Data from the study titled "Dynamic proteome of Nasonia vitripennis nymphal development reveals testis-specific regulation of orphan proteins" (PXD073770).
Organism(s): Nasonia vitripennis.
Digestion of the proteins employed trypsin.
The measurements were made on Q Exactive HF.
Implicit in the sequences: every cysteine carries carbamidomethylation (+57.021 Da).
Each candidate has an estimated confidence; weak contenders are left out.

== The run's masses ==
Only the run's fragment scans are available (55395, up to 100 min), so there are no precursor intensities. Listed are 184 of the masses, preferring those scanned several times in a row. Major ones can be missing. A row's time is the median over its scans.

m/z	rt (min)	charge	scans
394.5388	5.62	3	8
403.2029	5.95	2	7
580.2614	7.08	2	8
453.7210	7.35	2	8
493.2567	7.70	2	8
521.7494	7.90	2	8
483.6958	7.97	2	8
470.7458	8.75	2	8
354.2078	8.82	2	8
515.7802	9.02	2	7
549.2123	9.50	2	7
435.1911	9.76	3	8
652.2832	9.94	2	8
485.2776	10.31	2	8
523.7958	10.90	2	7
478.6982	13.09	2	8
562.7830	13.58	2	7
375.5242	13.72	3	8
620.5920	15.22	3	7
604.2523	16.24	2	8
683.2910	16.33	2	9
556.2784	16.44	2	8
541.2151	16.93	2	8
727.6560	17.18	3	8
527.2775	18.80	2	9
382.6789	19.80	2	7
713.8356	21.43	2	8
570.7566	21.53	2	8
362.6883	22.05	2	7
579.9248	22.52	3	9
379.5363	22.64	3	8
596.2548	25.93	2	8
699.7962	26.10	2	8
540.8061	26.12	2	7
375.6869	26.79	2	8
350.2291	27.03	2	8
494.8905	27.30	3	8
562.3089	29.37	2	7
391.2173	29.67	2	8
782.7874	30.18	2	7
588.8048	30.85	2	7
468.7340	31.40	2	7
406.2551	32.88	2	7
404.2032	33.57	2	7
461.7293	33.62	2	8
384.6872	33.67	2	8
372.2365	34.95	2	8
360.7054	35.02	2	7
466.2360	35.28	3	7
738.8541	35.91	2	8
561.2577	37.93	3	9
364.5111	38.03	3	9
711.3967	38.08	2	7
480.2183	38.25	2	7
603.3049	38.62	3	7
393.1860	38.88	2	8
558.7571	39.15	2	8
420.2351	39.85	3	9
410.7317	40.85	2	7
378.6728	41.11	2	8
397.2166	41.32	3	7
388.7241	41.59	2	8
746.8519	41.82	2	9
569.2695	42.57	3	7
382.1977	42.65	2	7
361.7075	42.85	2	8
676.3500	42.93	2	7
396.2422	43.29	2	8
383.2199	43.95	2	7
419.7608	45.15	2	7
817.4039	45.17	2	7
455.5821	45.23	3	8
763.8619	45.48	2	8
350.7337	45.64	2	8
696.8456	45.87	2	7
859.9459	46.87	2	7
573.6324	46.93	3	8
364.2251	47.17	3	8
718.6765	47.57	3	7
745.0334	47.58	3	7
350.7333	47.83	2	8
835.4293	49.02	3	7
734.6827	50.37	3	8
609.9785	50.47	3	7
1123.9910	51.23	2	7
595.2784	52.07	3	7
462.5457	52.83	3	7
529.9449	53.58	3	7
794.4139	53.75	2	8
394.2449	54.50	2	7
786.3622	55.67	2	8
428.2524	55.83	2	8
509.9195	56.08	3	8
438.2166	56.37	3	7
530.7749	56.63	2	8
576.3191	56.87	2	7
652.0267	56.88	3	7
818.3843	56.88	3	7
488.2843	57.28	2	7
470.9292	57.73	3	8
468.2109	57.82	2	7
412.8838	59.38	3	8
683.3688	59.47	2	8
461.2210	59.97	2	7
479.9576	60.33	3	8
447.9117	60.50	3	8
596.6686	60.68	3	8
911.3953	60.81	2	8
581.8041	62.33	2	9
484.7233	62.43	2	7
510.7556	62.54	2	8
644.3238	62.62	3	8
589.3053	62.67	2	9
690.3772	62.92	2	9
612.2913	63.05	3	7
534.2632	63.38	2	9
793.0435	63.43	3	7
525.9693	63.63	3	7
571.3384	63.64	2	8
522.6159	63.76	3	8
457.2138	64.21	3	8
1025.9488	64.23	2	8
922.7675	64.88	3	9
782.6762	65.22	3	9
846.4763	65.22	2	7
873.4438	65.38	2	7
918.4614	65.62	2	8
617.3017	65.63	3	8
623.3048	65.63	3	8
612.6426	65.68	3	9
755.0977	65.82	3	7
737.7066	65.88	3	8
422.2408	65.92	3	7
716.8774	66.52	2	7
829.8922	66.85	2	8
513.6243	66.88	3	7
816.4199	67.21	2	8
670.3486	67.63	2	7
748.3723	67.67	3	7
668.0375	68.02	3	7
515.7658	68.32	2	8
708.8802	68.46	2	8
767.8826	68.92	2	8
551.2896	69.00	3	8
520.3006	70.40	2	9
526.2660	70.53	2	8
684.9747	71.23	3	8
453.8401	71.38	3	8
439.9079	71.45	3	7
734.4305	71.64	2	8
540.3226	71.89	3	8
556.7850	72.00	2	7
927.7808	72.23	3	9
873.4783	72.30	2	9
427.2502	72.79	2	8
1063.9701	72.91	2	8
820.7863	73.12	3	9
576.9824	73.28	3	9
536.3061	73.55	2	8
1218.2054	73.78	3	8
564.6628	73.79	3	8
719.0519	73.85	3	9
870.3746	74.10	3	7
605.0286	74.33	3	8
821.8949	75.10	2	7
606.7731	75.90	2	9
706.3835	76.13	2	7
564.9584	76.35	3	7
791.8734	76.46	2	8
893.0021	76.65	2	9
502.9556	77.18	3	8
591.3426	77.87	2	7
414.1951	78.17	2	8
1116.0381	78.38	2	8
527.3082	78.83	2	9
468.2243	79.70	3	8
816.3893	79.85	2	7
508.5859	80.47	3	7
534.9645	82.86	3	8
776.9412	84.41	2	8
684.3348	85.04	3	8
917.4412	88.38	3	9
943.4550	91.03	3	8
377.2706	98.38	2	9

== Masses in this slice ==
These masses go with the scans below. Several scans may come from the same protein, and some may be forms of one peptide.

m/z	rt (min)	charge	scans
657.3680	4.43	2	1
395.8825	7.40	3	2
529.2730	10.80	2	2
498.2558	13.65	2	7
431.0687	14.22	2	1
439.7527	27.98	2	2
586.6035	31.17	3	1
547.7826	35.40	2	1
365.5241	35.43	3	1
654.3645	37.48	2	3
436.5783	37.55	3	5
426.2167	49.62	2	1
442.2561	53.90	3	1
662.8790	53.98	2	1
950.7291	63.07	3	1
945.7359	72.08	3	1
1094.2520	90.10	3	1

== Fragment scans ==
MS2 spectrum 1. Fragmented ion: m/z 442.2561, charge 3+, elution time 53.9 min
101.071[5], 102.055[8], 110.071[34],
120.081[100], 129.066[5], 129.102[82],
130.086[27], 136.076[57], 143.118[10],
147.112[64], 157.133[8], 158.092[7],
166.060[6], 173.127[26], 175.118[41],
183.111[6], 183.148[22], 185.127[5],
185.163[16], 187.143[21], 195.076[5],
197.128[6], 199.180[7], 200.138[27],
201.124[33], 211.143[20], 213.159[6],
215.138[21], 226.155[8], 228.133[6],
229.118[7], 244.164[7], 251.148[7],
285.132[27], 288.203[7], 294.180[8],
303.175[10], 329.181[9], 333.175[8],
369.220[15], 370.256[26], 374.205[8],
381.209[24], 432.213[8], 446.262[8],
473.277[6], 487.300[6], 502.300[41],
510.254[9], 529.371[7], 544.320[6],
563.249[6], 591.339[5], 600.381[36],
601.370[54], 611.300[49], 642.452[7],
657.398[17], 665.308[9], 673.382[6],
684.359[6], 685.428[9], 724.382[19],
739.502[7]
Matched peaks: {"F immonium": 120.081, "y1-H2O+": 129.102, "y1+": 147.112, "Y immonium": 136.076, "b5+": 601.370, "y5+": 611.300, "b4+": 502.300, "y1-NH3+": 130.086, "y3+": 381.209, "y6+": 724.382, "y4+": 510.254, "E immonium": 102.055, "int. PLY": 374.205, "y2+": 294.180, "b2+": 226.155, "int. PLYV": 473.277}
What it could be: {"KPLYVLTESFK": "secure, 99%"}
Protein: Translation initiation factor eIF2B subunit alpha (100113908, A0A7M7GFG2)

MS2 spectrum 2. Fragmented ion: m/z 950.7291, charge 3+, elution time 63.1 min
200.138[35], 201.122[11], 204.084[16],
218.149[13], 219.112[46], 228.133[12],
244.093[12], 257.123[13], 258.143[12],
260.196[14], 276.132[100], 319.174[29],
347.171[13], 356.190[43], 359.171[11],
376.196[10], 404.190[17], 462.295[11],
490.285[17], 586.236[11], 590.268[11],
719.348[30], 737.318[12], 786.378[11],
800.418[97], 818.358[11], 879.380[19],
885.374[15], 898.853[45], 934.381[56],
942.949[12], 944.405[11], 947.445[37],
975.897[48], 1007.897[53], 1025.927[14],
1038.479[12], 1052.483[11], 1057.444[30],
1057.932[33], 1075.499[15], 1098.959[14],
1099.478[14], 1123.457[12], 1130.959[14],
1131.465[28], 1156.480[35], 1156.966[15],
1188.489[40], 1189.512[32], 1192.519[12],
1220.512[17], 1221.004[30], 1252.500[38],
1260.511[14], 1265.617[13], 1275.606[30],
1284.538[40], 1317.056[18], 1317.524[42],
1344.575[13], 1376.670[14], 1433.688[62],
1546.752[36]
Matched peaks: {"b3+": 276.132, "y18++": 934.381, "y19++": 1007.897, "y19-CH4SO++": 975.897, "b2+": 219.112, "y17++": 898.853, "y12+": 1317.524, "y22++": 1188.489, "y24++": 1252.500, "y22-CH4SO++": 1156.480, "y20++": 1057.444, "y24-CH4SO++ isotope": 1221.004, "y7+": 719.348, "a4+": 319.174, "y21++ isotope": 1131.465, "y8+": 879.380, "y24-CH4SO++": 1220.512, "b5+": 404.190, "y4+": 490.285, "y21++": 1130.959, "y21-CH4SO++": 1098.959, "y11+": 1260.511, "int. GAGA": 257.123, "b4+": 347.171, "y10+": 1123.457, "y2-H2O+": 258.143, "int. GAD": 244.093, "b8+": 737.318, "b7+": 590.268, "a5+": 376.196}
What it could be: {"AFGAGADFVM[Oxidation]AGGM[Oxidation]FAGHDECGGDTIEK": "secure, 99%"}
Protein: GMP reductase (100119268, A0A7M7LJ88)
Probable co-eluting peptide: NLQLGTSLQM[Oxidation]PLNEEAK, 2+, precursor 951.49. Ions: y2+ 218.149, b2+ 228.133, b3+ 356.190, y8+ 947.445, y9+ 1075.499, y12+ 1376.670, y13+ 1433.688

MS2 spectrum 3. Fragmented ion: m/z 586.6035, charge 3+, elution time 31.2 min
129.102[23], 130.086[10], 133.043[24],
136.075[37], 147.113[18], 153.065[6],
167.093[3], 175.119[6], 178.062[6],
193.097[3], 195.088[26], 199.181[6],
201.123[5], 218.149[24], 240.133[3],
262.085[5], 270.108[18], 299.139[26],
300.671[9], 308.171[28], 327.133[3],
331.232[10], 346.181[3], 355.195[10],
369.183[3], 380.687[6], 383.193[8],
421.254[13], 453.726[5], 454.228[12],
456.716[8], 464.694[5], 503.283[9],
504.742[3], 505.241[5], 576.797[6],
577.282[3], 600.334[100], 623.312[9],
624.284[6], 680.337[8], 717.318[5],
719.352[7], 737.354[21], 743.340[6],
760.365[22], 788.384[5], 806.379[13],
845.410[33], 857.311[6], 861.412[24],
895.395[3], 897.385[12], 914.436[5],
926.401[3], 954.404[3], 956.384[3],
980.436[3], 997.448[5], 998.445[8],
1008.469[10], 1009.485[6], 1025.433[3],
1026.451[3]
Matched peaks: {"y6+": 600.334, "b3+": 308.171, "b2+": 195.088, "y2+": 218.149, "C(cam) immonium": 133.043, "y8+": 861.412, "y1-H2O+": 129.102, "y7+": 760.365, "b8+": 737.354, "y1+": 147.113, "int. PGD": 270.108, "b4+": 421.254, "int. PGDIA": 454.228, "b9+": 897.385, "y1-NH3+": 130.086, "y3+": 331.232, "b6+": 623.312, "y6++": 300.671, "y5+": 503.283, "b10+": 998.445, "int. PGDI": 383.193, "b7+": 680.337, "b8-H2O+": 719.352, "y7-NH3+": 743.340, "y7++": 380.687, "int. CT": 262.085, "y2-NH3+": 201.123, "b10-H2O+": 980.436, "a2+": 167.093, "b8++": 369.183}
What it could be: {"GHIISDGGCTCPGDIAK": "secure, 99%"}
Protein: GMP reductase (100119268, A0A7M7LJ88)

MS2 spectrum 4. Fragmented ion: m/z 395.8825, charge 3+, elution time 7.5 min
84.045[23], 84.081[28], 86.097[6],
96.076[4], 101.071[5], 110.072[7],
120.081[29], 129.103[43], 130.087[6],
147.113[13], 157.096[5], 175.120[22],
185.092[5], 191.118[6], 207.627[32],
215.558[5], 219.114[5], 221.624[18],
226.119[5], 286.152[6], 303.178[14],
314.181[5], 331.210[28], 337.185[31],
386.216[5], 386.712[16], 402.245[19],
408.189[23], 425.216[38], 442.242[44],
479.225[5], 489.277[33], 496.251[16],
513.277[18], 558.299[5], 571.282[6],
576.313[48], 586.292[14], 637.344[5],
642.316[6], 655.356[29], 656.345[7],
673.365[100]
Matched peaks: {"y6+": 673.365, "y5+": 576.313, "b4+": 442.242, "b4-NH3+": 425.216, "y4+": 489.277, "y6++": 337.185, "y6-H2O+": 655.356, "K-NH3 immonium": 84.081, "Q-NH3 immonium": 84.045, "y1+": 175.120, "y3+": 402.245, "b5+": 513.277, "b4++": 221.624, "b5-NH3+": 496.251, "y2+": 303.178, "y6-NH3+": 656.345, "y2-NH3+": 286.152, "Q immonium": 101.071, "b3+": 314.181, "y5-H2O+": 558.299, "int. PS": 185.092, "int. PS-CO": 157.096}
What it could be: {"KANQAPSSVQR": "secure, 99%"}
Protein: arginine kinase (A0A7M7Q194)

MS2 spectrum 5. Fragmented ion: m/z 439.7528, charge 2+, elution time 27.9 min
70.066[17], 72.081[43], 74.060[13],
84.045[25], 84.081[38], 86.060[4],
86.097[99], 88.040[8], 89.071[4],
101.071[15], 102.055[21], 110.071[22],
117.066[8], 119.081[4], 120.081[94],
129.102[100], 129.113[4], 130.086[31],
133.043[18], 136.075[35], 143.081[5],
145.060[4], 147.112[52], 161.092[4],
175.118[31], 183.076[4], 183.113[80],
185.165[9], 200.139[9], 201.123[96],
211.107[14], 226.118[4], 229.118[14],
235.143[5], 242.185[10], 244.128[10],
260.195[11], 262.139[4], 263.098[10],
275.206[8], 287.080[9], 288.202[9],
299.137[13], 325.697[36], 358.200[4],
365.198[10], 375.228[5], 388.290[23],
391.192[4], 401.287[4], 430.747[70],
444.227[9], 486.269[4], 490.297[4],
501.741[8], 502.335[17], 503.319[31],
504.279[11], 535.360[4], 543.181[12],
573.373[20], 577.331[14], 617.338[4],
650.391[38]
Matched peaks: {"y1-H2O+": 129.102, "L/I immonium": 86.097, "a2+": 201.123, "F immonium": 120.081, "prec-H2O++": 430.747, "y1+": 147.112, "V immonium": 72.081, "K-NH3 immonium": 84.081, "y5+": 650.391, "y5++": 325.697, "y4+": 503.319, "y1-NH3+": 130.086, "E-H2O immonium": 84.045, "y3+": 388.290, "a1+": 102.055, "b2+": 229.118, "b2-H2O+": 211.107, "int. FDKL": 504.279, "y2+": 260.195, "y2-H2O+": 242.185, "int. DK": 244.128, "D immonium": 88.040, "y6++": 375.228}
What it could be: {"EVFDKLK": "secure, 99%"}
Protein: arginine kinase (A0A7M7Q194)

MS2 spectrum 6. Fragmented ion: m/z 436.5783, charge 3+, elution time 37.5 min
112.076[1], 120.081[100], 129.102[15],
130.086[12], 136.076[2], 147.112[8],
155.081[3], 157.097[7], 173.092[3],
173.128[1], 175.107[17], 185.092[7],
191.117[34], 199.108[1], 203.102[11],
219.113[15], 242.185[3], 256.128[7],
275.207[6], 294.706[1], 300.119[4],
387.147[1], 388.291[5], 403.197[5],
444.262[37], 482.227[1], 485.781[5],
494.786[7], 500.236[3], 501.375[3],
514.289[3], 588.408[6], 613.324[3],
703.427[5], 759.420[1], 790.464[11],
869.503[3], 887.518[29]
Matched peaks: {"F immonium": 120.081, "y8++": 444.262, "a2+": 191.117, "y8+": 887.518, "int. TT-CO": 175.107, "y1-H2O+": 129.102, "b2+": 219.113, "y1-NH3+": 130.086, "int. TT": 203.102, "y7+": 790.464, "y1+": 147.112, "y9++": 494.786, "int. PS": 185.092, "int. PS-CO": 157.097, "y5+": 588.408, "y2+": 275.207, "y6+": 703.427, "y3+": 388.291, "y9-H2O++": 485.781, "b4-H2O+": 403.197, "int. PSD": 300.119, "int. PSDSL": 500.236, "int. AT": 173.092, "int. LK": 242.185, "y8-H2O+": 869.503, "int. AT-H2O": 155.081, "y4+": 501.375, "int. TP": 199.108, "int. PSDS": 387.147, "y5++": 294.706}
What it could be: {"FATTPSDSLLKK": "secure, 99%"}
Protein: arginine kinase (A0A7M7Q194)

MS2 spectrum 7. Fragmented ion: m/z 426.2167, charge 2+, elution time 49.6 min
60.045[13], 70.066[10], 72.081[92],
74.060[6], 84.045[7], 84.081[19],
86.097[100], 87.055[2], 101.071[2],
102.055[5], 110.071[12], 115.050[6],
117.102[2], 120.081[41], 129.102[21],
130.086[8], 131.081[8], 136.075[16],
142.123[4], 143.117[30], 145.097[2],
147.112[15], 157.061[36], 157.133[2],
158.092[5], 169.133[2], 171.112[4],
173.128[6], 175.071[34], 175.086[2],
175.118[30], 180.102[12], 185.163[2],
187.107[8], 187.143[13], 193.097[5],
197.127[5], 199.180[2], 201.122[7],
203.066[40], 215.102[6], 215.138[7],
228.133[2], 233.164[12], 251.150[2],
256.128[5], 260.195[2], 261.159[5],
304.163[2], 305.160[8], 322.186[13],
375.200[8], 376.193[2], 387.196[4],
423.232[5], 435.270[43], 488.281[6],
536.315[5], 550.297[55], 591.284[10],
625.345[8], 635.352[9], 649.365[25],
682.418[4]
Matched peaks: {"L/I immonium": 86.097, "V immonium": 72.081, "y4+": 550.297, "y3+": 435.270, "F immonium": 120.081, "b2+": 203.066, "a2+": 175.071, "y1+": 175.118, "y5+": 649.365, "y2+": 322.186, "a1+": 60.045, "int. LF-CO": 233.164, "int. DV-CO": 187.107, "y2-NH3+": 305.160, "int. DV": 215.102, "int. LF": 261.159, "y1-NH3+": 158.092}
What it could be: {"SDVDLFR": "secure, 99%"}
Protein: GMP reductase (100119268, A0A7M7LJ88)

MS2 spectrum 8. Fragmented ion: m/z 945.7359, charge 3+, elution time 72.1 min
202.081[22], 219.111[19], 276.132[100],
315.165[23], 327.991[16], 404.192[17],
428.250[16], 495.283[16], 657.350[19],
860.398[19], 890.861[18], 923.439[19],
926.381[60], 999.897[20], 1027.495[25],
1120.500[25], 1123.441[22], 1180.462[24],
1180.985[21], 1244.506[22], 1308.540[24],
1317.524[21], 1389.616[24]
Matched peaks: {"b3+": 276.132, "y18++": 926.381, "y22++": 1180.462, "y26++": 1308.540, "y10+": 1123.441, "y24++": 1244.506, "y12+": 1317.524, "y19++": 999.897, "b2+": 219.111, "y17++": 890.861, "b5+": 404.192}
What it could be: {"AFGAGADFVM[Oxidation]AGGMFAGHDECGGDTIEK via the M+1 peak": "probable, 85%"}
Protein: GMP reductase (100119268, A0A7M7LJ88)

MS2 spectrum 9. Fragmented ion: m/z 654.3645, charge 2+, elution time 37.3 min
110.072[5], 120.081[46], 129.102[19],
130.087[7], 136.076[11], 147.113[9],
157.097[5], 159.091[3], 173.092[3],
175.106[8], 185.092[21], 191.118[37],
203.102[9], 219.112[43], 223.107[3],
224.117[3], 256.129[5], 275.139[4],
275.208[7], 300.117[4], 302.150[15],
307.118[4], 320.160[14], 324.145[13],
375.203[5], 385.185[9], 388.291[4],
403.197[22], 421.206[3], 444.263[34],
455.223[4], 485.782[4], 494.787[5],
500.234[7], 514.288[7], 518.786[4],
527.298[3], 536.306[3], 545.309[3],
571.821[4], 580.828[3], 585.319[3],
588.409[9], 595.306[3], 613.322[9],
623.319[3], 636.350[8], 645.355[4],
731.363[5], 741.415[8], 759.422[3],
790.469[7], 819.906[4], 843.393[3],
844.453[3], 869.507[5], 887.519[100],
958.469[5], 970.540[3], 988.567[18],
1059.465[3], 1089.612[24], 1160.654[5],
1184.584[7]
The same neutral mass as scan 6, in a different charge state and at about the same time. The peaks in common include that scan's y1+, y2+, y3+, y5+, y7+, y8+, y8++ and y9++.
Matched peaks: {"y8+": 887.519, "F immonium": 120.081, "b2+": 219.112, "a2+": 191.118, "y8++": 444.263, "y10+": 1089.612, "b4-H2O+": 403.197, "int. PS": 185.092, "y1-H2O+": 129.102, "y9+": 988.567, "b3-H2O+": 302.150, "b3+": 320.160, "int. PSDSLL": 613.322, "y1+": 147.113, "int. TT": 203.102, "y5+": 588.409, "int. TT-CO": 175.106, "y2+": 275.208, "int. PSDSL": 500.234, "y7+": 790.469, "y1-NH3+": 130.087, "y11+": 1160.654, "int. PS-CO": 157.097, "y9++": 494.787, "y8-H2O+": 869.507, "y3+": 388.291, "y9-H2O++": 485.782, "prec-H2O++": 645.355, "int. PSD": 300.117, "y11-H2O++": 571.821, "y10++": 545.309, "int. AT": 173.092, "y11++": 580.828, "y10-H2O++": 536.306, "b4+": 421.206}
What it could be: {"FATTPSDSLLKK": "secure, 99%"}
Protein: arginine kinase (A0A7M7Q194)

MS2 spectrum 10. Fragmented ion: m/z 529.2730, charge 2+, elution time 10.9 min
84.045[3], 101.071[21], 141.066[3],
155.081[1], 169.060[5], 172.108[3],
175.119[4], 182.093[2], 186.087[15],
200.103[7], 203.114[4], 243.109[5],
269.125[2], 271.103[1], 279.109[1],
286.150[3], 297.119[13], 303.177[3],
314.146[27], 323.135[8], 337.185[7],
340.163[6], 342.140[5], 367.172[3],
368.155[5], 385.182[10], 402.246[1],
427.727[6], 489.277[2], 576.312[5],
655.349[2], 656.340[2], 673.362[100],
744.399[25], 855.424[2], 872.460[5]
Against scan 4, this peptide measures about 128.09 Da lighter. Recurring here: that scan's y1+, y2+, y3+, y4+, y5+, y6+ and y6++. Moved by the same mass: scan 4's b3+ to 186.087 (b2+ here), b4+ to 314.146 (b3+ here), b5+ to 385.182 (b4+ here).
Matched peaks: {"y6+": 673.362, "b3+": 314.146, "y7+": 744.399, "Q immonium": 101.071, "b2+": 186.087, "b3-NH3+": 297.119, "b4+": 385.182, "y6++": 337.185, "int. QA": 200.103, "y8-H2O++": 427.727, "b2-NH3+": 169.060, "y8+": 872.460, "int. NQ": 243.109, "b4-NH3+": 368.155, "y5+": 576.312, "y1+": 175.119, "a3+": 286.150, "Q-NH3 immonium": 84.045, "int. QA-CO": 172.108, "b4-H2O+": 367.172, "y2+": 303.177, "y6-NH3+": 656.340, "y6-H2O+": 655.349, "y4+": 489.277, "y8-NH3+": 855.424, "y3+": 402.246}
What it could be: {"ANQAPSSVQR": "secure, 99%"}
Protein: arginine kinase (A0A7M7Q194)

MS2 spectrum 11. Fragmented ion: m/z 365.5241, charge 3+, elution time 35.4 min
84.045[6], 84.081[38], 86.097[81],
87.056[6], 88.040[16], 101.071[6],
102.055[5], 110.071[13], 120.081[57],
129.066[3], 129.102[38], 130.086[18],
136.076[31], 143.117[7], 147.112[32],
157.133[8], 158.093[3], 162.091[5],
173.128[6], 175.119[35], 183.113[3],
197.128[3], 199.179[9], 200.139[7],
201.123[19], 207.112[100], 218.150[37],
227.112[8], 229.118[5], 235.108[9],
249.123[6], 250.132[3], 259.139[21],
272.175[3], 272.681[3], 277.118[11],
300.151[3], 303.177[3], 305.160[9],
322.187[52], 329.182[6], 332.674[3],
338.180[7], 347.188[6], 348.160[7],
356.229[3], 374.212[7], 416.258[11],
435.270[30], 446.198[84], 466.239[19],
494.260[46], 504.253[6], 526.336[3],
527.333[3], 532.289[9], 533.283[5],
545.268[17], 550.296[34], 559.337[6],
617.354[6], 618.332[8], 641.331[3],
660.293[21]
Relative to scan 7, this peptide measures about 243.13 Da heavier. The peaks in common include that scan's y1+, y2+, y3+ and y4+. Shifted by that mass: scan 7's b2+ to 446.198 (b4+ here).
Matched peaks: {"b4+": 446.198, "L/I immonium": 86.097, "F immonium": 120.081, "y2+": 322.187, "y1+": 175.119, "y4+": 550.296, "y3+": 435.270, "b6+": 660.293, "int. DL-CO": 201.123, "b5+": 545.268, "D immonium": 88.040, "y2-NH3+": 305.160, "y4-H2O+": 532.289, "b2-NH3+": 227.112, "int. DL": 229.118, "y1-NH3+": 158.093, "a3+": 303.177}
What it could be: {"SRSDVDLFR": "secure, 99%"}
Protein: GMP reductase (100119268, A0A7M7LJ88)

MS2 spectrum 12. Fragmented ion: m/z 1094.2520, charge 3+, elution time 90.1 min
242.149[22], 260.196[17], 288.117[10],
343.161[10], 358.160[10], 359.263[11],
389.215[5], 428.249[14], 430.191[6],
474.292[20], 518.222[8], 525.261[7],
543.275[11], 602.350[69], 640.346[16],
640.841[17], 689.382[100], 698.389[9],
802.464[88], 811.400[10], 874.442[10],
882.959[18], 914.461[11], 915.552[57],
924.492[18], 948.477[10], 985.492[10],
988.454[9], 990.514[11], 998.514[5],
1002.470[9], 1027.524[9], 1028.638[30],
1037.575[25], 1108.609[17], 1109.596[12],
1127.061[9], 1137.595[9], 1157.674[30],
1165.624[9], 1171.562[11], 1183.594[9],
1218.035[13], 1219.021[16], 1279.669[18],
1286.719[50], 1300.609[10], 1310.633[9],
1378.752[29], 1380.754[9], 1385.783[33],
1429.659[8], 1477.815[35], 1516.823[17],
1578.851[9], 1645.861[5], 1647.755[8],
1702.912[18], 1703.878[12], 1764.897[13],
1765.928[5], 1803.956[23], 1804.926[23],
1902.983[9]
Matched peaks: {"y7+": 689.382, "y8+": 802.464, "y6+": 602.350, "y9+": 915.552, "y12+": 1286.719, "b14+": 1477.815, "y13+": 1385.783, "y11+": 1157.674, "y10+": 1028.638, "b13+": 1378.752, "b9+": 1037.575, "y17+": 1803.956, "b2+": 242.149, "y4+": 474.292, "b17++": 882.959, "y16+": 1702.912, "b8+": 924.492, "b12+": 1279.669, "y2+": 260.196, "b10+": 1108.609, "y14+": 1516.823, "b12++ isotope": 640.841, "b12++": 640.346, "b17+": 1764.897, "y3+": 359.263, "int. TGE": 288.117, "int. VEE": 358.160, "int. GADV": 343.161, "b17-NH3++": 874.442, "b18++": 948.477, "b7+": 811.400, "b15+": 1578.851, "b22++": 1183.594, "b11+": 1165.624, "y18+": 1902.983, "b21++": 1127.061, "b3+": 389.215, "y15+": 1645.861}
What it could be: {"LQFPSHTIIAGNVVTGEMVEELILSGADVIK": "secure, 99%"}
Protein: GMP reductase (100119268, A0A7M7LJ88)

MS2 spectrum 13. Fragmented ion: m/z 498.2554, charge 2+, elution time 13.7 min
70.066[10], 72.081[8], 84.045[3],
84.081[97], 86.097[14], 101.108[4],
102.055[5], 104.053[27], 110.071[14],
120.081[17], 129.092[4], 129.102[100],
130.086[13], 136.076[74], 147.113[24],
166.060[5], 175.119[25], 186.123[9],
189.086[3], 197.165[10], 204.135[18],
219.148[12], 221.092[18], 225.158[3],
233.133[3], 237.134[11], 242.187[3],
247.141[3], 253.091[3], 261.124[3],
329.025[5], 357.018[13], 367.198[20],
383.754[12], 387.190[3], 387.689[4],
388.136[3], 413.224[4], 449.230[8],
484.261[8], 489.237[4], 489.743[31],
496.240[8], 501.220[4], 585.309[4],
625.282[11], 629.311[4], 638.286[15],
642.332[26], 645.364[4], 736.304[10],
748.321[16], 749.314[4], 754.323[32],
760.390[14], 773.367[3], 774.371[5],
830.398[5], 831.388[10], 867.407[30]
Matched peaks: {"y1-H2O+": 129.102, "K-NH3 immonium": 84.081, "Y immonium": 136.076, "y6+": 754.323, "prec-NH3++": 489.743, "y7+": 867.407, "y1+": 147.113, "y3+": 367.198, "y2+": 204.135, "L/I immonium": 86.097, "y1-NH3+": 130.086, "y5+": 625.282, "b7-H2O+": 831.388, "y2-H2O+": 186.123, "y4+": 496.240, "b6-H2O+": 774.371, "E immonium": 102.055, "b6-H2O++": 387.689, "a1+": 101.108, "int. LEEE": 501.220, "b5+": 629.311, "int. EEE": 388.136, "E-H2O immonium": 84.045, "b2+": 242.187, "b2-NH3+": 225.158}
What it could be: {"KLEEEYGK": "secure, 99%"}
Protein: arginine kinase (A0A7M7Q194)

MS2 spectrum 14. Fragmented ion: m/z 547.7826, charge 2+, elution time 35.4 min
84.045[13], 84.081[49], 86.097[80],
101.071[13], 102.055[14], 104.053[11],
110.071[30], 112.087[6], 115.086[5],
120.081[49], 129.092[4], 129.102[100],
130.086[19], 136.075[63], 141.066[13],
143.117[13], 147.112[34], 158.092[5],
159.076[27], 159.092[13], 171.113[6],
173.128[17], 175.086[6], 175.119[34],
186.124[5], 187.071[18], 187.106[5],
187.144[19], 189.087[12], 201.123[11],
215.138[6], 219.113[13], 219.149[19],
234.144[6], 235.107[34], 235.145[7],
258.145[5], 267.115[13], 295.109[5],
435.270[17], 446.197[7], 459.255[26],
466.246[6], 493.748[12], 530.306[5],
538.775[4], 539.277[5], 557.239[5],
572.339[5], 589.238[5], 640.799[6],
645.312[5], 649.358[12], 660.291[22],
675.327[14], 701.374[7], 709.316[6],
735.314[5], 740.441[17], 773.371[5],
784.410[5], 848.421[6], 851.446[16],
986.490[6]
Same neutral mass as scan 11, in a different charge state and at about the same time. Shared peaks include scan 11's b4+, b6+, y1+ and y3+.
Matched peaks: {"L/I immonium": 86.097, "F immonium": 120.081, "y1+": 175.119, "b6+": 660.291, "y3+": 435.270, "y5+": 649.358, "b4+": 446.197, "R-NH3 immonium": 112.087, "y1-NH3+": 158.092, "prec-H2O++ isotope": 539.277, "b7+": 773.371, "prec-H2O++": 538.775}
What it could be: {"SRSDVDLFR": "favoured, 70%", "VFM[Oxidation]ELPQSK": "outside chance, 15%"}
Protein: GMP reductase (100119268, A0A7M7LJ88), if the peptide is right

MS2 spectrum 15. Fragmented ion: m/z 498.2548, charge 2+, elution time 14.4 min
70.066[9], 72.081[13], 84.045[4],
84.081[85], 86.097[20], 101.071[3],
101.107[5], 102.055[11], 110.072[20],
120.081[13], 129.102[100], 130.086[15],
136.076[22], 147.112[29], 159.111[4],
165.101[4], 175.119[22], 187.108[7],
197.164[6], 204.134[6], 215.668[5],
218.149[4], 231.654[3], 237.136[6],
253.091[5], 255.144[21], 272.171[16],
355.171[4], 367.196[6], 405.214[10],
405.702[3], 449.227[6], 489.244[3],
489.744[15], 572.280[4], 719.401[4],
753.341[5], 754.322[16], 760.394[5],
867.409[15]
The same precursor as scan 13. Recurring here: scan 13's y1+, y2+, y3+, y6+ and y7+.
Matched peaks: {"y1-H2O+": 129.102, "K-NH3 immonium": 84.081, "y1+": 147.112, "Y immonium": 136.076, "L/I immonium": 86.097, "y6+": 754.322, "prec-NH3++": 489.744, "y7+": 867.409, "y1-NH3+": 130.086, "E immonium": 102.055, "y2-NH3+": 187.108, "y2+": 204.134, "y3+": 367.196, "a1+": 101.107, "E-H2O immonium": 84.045, "prec-H2O++": 489.244}
What it could be: {"KLEEEYGK": "secure, 99%"}
Protein: arginine kinase (A0A7M7Q194)

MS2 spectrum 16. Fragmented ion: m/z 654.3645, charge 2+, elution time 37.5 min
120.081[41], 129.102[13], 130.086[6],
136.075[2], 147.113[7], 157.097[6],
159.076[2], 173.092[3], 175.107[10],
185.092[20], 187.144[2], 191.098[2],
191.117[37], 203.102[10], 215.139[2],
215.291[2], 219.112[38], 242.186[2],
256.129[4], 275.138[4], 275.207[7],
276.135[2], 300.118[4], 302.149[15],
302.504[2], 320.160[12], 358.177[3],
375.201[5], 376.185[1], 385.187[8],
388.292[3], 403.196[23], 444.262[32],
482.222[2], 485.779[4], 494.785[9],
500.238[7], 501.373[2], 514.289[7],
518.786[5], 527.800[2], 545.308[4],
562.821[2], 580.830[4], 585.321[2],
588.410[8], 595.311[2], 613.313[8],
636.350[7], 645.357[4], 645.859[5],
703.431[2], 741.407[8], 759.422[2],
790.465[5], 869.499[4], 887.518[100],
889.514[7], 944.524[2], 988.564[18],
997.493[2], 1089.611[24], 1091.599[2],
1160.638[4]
Same precursor as scan 9 and at about the same time. The peaks in common include that scan's y8+, y8++, y9+, y9++, y10+, y10++, y11+ and y11++.
Matched peaks: {"y8+": 887.518, "F immonium": 120.081, "b2+": 219.112, "a2+": 191.117, "y8++": 444.262, "y10+": 1089.611, "b4-H2O+": 403.196, "int. PS": 185.092, "y9+": 988.564, "b3-H2O+": 302.149, "y1-H2O+": 129.102, "b3+": 320.160, "int. TT": 203.102, "int. TT-CO": 175.107, "y9++": 494.785, "y5+": 588.410, "int. PSDSLL": 613.313, "y2+": 275.207, "y1+": 147.113, "int. PSDSL": 500.238, "int. PS-CO": 157.097, "y1-NH3+": 130.086, "y7+": 790.465, "prec-H2O++ isotope": 645.859, "y8-H2O+": 869.499, "y10++": 545.308, "y11++": 580.830, "prec-H2O++": 645.357, "int. PSD": 300.118, "y9-H2O++": 485.779, "y11+": 1160.638, "int. AT": 173.092, "y3+": 388.292, "int. LK": 242.186, "y4+": 501.373, "y6+": 703.431}
What it could be: {"FATTPSDSLLKK": "secure, 99%"}
Protein: arginine kinase (A0A7M7Q194)

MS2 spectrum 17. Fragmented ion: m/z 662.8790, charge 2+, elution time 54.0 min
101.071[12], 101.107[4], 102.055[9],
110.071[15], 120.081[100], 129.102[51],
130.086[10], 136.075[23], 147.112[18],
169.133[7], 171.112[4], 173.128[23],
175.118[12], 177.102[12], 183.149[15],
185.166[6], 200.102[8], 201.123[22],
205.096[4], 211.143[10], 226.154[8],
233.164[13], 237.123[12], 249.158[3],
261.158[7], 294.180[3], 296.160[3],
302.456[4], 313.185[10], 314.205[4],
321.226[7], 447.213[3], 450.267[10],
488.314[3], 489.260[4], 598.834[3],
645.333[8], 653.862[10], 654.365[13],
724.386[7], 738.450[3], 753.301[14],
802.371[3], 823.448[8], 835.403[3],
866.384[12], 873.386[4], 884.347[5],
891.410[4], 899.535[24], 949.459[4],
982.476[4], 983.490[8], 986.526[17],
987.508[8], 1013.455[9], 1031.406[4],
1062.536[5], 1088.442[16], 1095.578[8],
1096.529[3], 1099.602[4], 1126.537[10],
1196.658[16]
Same neutral mass as scan 1, in a different charge state and at about the same time. Shared peaks include scan 1's b2+, y1+, y2+ and y6+.
Matched peaks: {"F immonium": 120.081, "y1-H2O+": 129.102, "Y immonium": 136.075, "y1+": 147.112, "y8+": 986.526, "y10+": 1196.658, "prec-NH3++": 654.365, "y1-NH3+": 130.086, "E immonium": 102.055, "y7+": 823.448, "b2+": 226.154, "y6+": 724.386, "b3-H2O+": 321.226, "int. VLT": 314.205, "y9+": 1099.602, "a1+": 101.107, "y10++": 598.834, "y2+": 294.180}
What it could be: {"KPLYVLTESFK": "secure, 99%"}
Protein: Translation initiation factor eIF2B subunit alpha (100113908, A0A7M7GFG2)

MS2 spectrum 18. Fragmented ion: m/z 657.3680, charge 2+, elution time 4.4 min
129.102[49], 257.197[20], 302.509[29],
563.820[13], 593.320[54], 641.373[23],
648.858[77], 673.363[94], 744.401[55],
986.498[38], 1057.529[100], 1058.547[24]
Relative to scan 10, this peptide measures about 256.19 Da heavier. Shared peaks include scan 10's y6+ and y7+. Moved by the same mass: scan 10's b4+ to 641.373 (b6+ here).
Matched peaks: {"y10+": 1057.529, "y6+": 673.363, "prec-NH3++": 648.858, "y7+": 744.401, "y11++": 593.320, "y9+": 986.498, "b6+": 641.373, "b2+": 257.197}
What it could be: {"KKANQAPSSVQR": "probable, 90%"}
Protein: arginine kinase (A0A7M7Q194)

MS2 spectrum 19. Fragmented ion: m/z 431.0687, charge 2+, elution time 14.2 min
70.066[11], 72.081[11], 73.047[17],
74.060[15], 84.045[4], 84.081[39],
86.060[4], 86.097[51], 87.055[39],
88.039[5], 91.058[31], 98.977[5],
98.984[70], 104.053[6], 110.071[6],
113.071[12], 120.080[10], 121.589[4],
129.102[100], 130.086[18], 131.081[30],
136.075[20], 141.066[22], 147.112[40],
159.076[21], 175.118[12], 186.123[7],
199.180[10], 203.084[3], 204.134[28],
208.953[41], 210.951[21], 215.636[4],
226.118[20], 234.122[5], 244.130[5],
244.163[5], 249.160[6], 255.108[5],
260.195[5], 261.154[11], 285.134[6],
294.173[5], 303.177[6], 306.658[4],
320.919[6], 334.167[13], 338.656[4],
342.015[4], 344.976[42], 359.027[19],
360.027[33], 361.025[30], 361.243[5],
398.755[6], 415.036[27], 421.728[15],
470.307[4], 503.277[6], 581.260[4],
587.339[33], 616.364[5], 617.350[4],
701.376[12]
Matched peaks: no ion series assigned
What it could be: not identified

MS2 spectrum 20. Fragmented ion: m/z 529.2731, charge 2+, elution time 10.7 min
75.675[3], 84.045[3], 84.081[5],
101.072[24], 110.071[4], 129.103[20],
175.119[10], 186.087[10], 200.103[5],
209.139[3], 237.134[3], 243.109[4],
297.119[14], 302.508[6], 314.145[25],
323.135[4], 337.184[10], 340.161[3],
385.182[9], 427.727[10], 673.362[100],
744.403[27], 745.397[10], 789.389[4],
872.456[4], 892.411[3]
The same precursor as scan 10 and at about the same time. The peaks in common include scan 10's b2+, b3+, b4+, y1+, y6+, y6++, y7+ and y8+.
Matched peaks: {"y6+": 673.362, "y7+": 744.403, "b3+": 314.145, "Q immonium": 101.072, "b3-NH3+": 297.119, "y8-H2O++": 427.727, "y6++": 337.184, "b2+": 186.087, "y1+": 175.119, "b4+": 385.182, "int. QA": 200.103, "y8+": 872.456, "int. NQ": 243.109, "Q-NH3 immonium": 84.045}
What it could be: {"ANQAPSSVQR": "probable, 90%"}
Protein: arginine kinase (A0A7M7Q194)

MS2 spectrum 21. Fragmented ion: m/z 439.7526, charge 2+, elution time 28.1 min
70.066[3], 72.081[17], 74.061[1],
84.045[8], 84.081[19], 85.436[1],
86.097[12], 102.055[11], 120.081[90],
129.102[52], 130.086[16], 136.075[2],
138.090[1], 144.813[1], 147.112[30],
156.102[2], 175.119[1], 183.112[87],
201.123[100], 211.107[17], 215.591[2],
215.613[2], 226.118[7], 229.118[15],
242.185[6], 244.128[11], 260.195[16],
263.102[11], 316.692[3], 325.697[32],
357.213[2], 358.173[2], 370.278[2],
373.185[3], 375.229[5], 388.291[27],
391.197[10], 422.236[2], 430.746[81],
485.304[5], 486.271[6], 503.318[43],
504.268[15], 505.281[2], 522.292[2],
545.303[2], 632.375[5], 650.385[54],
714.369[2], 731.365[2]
Same precursor as scan 5 and at about the same time. The peaks in common include scan 5's b2+, y1+, y2+, y3+, y4+, y5+, y5++ and y6++.
Matched peaks: {"a2+": 201.123, "F immonium": 120.081, "prec-H2O++": 430.746, "y5+": 650.385, "y1-H2O+": 129.102, "y4+": 503.318, "y5++": 325.697, "y1+": 147.112, "y3+": 388.291, "K-NH3 immonium": 84.081, "b2-H2O+": 211.107, "V immonium": 72.081, "y1-NH3+": 130.086, "y2+": 260.195, "b2+": 229.118, "L/I immonium": 86.097, "int. DK": 244.128, "int. FD": 263.102, "a1+": 102.055, "int. FDK": 391.197, "E-H2O immonium": 84.045, "y2-H2O+": 242.185, "y5-H2O+": 632.375, "y4-H2O+": 485.304, "y6++": 375.229, "y5-H2O++": 316.692, "int. DKL": 357.213, "b3-H2O+": 358.173, "y3-H2O+": 370.278}
What it could be: {"EVFDKLK": "secure, 99%"}
Protein: arginine kinase (A0A7M7Q194)

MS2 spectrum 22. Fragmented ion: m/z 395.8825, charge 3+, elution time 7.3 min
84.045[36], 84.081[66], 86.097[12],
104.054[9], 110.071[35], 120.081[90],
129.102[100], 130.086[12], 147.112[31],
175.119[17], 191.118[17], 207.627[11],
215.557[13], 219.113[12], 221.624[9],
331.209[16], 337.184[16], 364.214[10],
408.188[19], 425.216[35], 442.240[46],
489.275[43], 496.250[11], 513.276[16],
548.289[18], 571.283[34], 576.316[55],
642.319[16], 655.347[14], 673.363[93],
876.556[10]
Same precursor as scan 4 and at about the same time. Recurring here: scan 4's b4+, b4++, b5+, y1+, y4+, y5+, y6+ and y6++.
Matched peaks: {"y6+": 673.363, "K-NH3 immonium": 84.081, "y5+": 576.316, "b4+": 442.240, "y4+": 489.275, "Q-NH3 immonium": 84.045, "b4-NH3+": 425.216, "y1+": 175.119, "y6++": 337.184, "b5+": 513.276, "y6-H2O+": 655.347, "b5-NH3+": 496.250, "b4++": 221.624}
What it could be: {"KANQAPSSVQR": "secure, 99%"}
Protein: arginine kinase (A0A7M7Q194)

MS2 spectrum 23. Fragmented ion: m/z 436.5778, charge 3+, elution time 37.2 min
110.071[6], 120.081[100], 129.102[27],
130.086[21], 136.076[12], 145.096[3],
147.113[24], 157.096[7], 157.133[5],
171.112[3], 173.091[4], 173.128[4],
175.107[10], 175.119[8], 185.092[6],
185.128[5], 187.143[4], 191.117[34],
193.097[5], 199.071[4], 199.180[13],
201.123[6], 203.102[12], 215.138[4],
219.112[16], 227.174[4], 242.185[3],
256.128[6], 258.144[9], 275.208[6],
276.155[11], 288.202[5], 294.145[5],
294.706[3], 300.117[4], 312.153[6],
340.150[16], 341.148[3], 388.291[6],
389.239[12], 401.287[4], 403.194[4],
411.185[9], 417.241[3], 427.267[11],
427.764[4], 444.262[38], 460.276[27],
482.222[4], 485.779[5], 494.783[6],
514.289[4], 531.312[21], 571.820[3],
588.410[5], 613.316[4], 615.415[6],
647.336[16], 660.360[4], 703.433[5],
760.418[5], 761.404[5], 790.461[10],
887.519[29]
The same precursor as scan 6 and at about the same time. Recurring here: scan 6's y3+, y5+, y5++, y6+, y7+, y8+, y8++ and y9++.
Matched peaks: {"F immonium": 120.081, "y8++": 444.262, "a2+": 191.117, "y8+": 887.519, "y1-H2O+": 129.102, "y1+": 147.113, "y1-NH3+": 130.086, "b2+": 219.112, "int. LL-CO": 199.180, "int. TT": 203.102, "y7+": 790.461, "int. TT-CO": 175.107, "int. PS-CO": 157.096, "int. PS": 185.092, "y3+": 388.291, "y9++": 494.783, "int. SL": 201.123, "y2+": 275.208, "y5+": 588.410, "y6+": 703.433, "y9-H2O++": 485.779, "int. SL-CO": 173.128, "int. LL": 227.174, "int. PSD": 300.117, "int. AT": 173.091, "b4-H2O+": 403.194, "int. PSDSLL": 613.316, "int. AT-CO": 145.096, "y11-H2O++": 571.820, "int. LK": 242.185, "y5++": 294.706}
What it could be: {"FATTPSDSLLKK": "secure, 99%"}
Protein: arginine kinase (A0A7M7Q194)

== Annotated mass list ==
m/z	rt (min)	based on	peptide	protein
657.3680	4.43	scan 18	KKANQAPSSVQR	arginine kinase (A0A7M7Q194)
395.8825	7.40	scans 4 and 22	KANQAPSSVQR	arginine kinase (A0A7M7Q194)
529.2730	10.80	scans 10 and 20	ANQAPSSVQR	arginine kinase (A0A7M7Q194)
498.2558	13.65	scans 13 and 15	KLEEEYGK	arginine kinase (A0A7M7Q194)
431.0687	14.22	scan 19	unlabelled	-
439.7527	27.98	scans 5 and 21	EVFDKLK	arginine kinase (A0A7M7Q194)
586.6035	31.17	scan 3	GHIISDGGCTCPGDIAK	GMP reductase (A0A7M7LJ88)
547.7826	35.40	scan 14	SRSDVDLFR (uncertain)	GMP reductase (A0A7M7LJ88), if the peptide is right
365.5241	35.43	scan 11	SRSDVDLFR	GMP reductase (A0A7M7LJ88)
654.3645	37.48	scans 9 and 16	FATTPSDSLLKK	arginine kinase (A0A7M7Q194)
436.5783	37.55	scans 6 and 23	FATTPSDSLLKK	arginine kinase (A0A7M7Q194)
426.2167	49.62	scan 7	SDVDLFR	GMP reductase (A0A7M7LJ88)
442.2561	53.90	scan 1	KPLYVLTESFK	Translation initiation factor eIF2B subunit alpha (A0A7M7GFG2)
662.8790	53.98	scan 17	KPLYVLTESFK	Translation initiation factor eIF2B subunit alpha (A0A7M7GFG2)
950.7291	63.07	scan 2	AFGAGADFVM[Oxidation]AGGM[Oxidation]FAGHDECGGDTIEK	GMP reductase (A0A7M7LJ88)
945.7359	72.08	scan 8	AFGAGADFVM[Oxidation]AGGMFAGHDECGGDTIEK via the M+1 peak	GMP reductase (A0A7M7LJ88)
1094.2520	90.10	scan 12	LQFPSHTIIAGNVVTGEMVEELILSGADVIK	GMP reductase (A0A7M7LJ88)

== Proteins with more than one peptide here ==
- Scans 2, 3, 7, 8, 11 and 12: 5 peptides of GMP reductase (100119268, A0A7M7LJ88). These scans cover residues 26-34, 147-177 and 214-258 of its 348 residues. Scan 14 may belong here too.
- Scans 4, 5, 6, 9, 10, 13, 15, 16, 18, 20, 21, 22 and 23: 6 peptides of arginine kinase (A0A7M7Q194). These scans cover residues 81-112 and 117-123 of its 440 residues.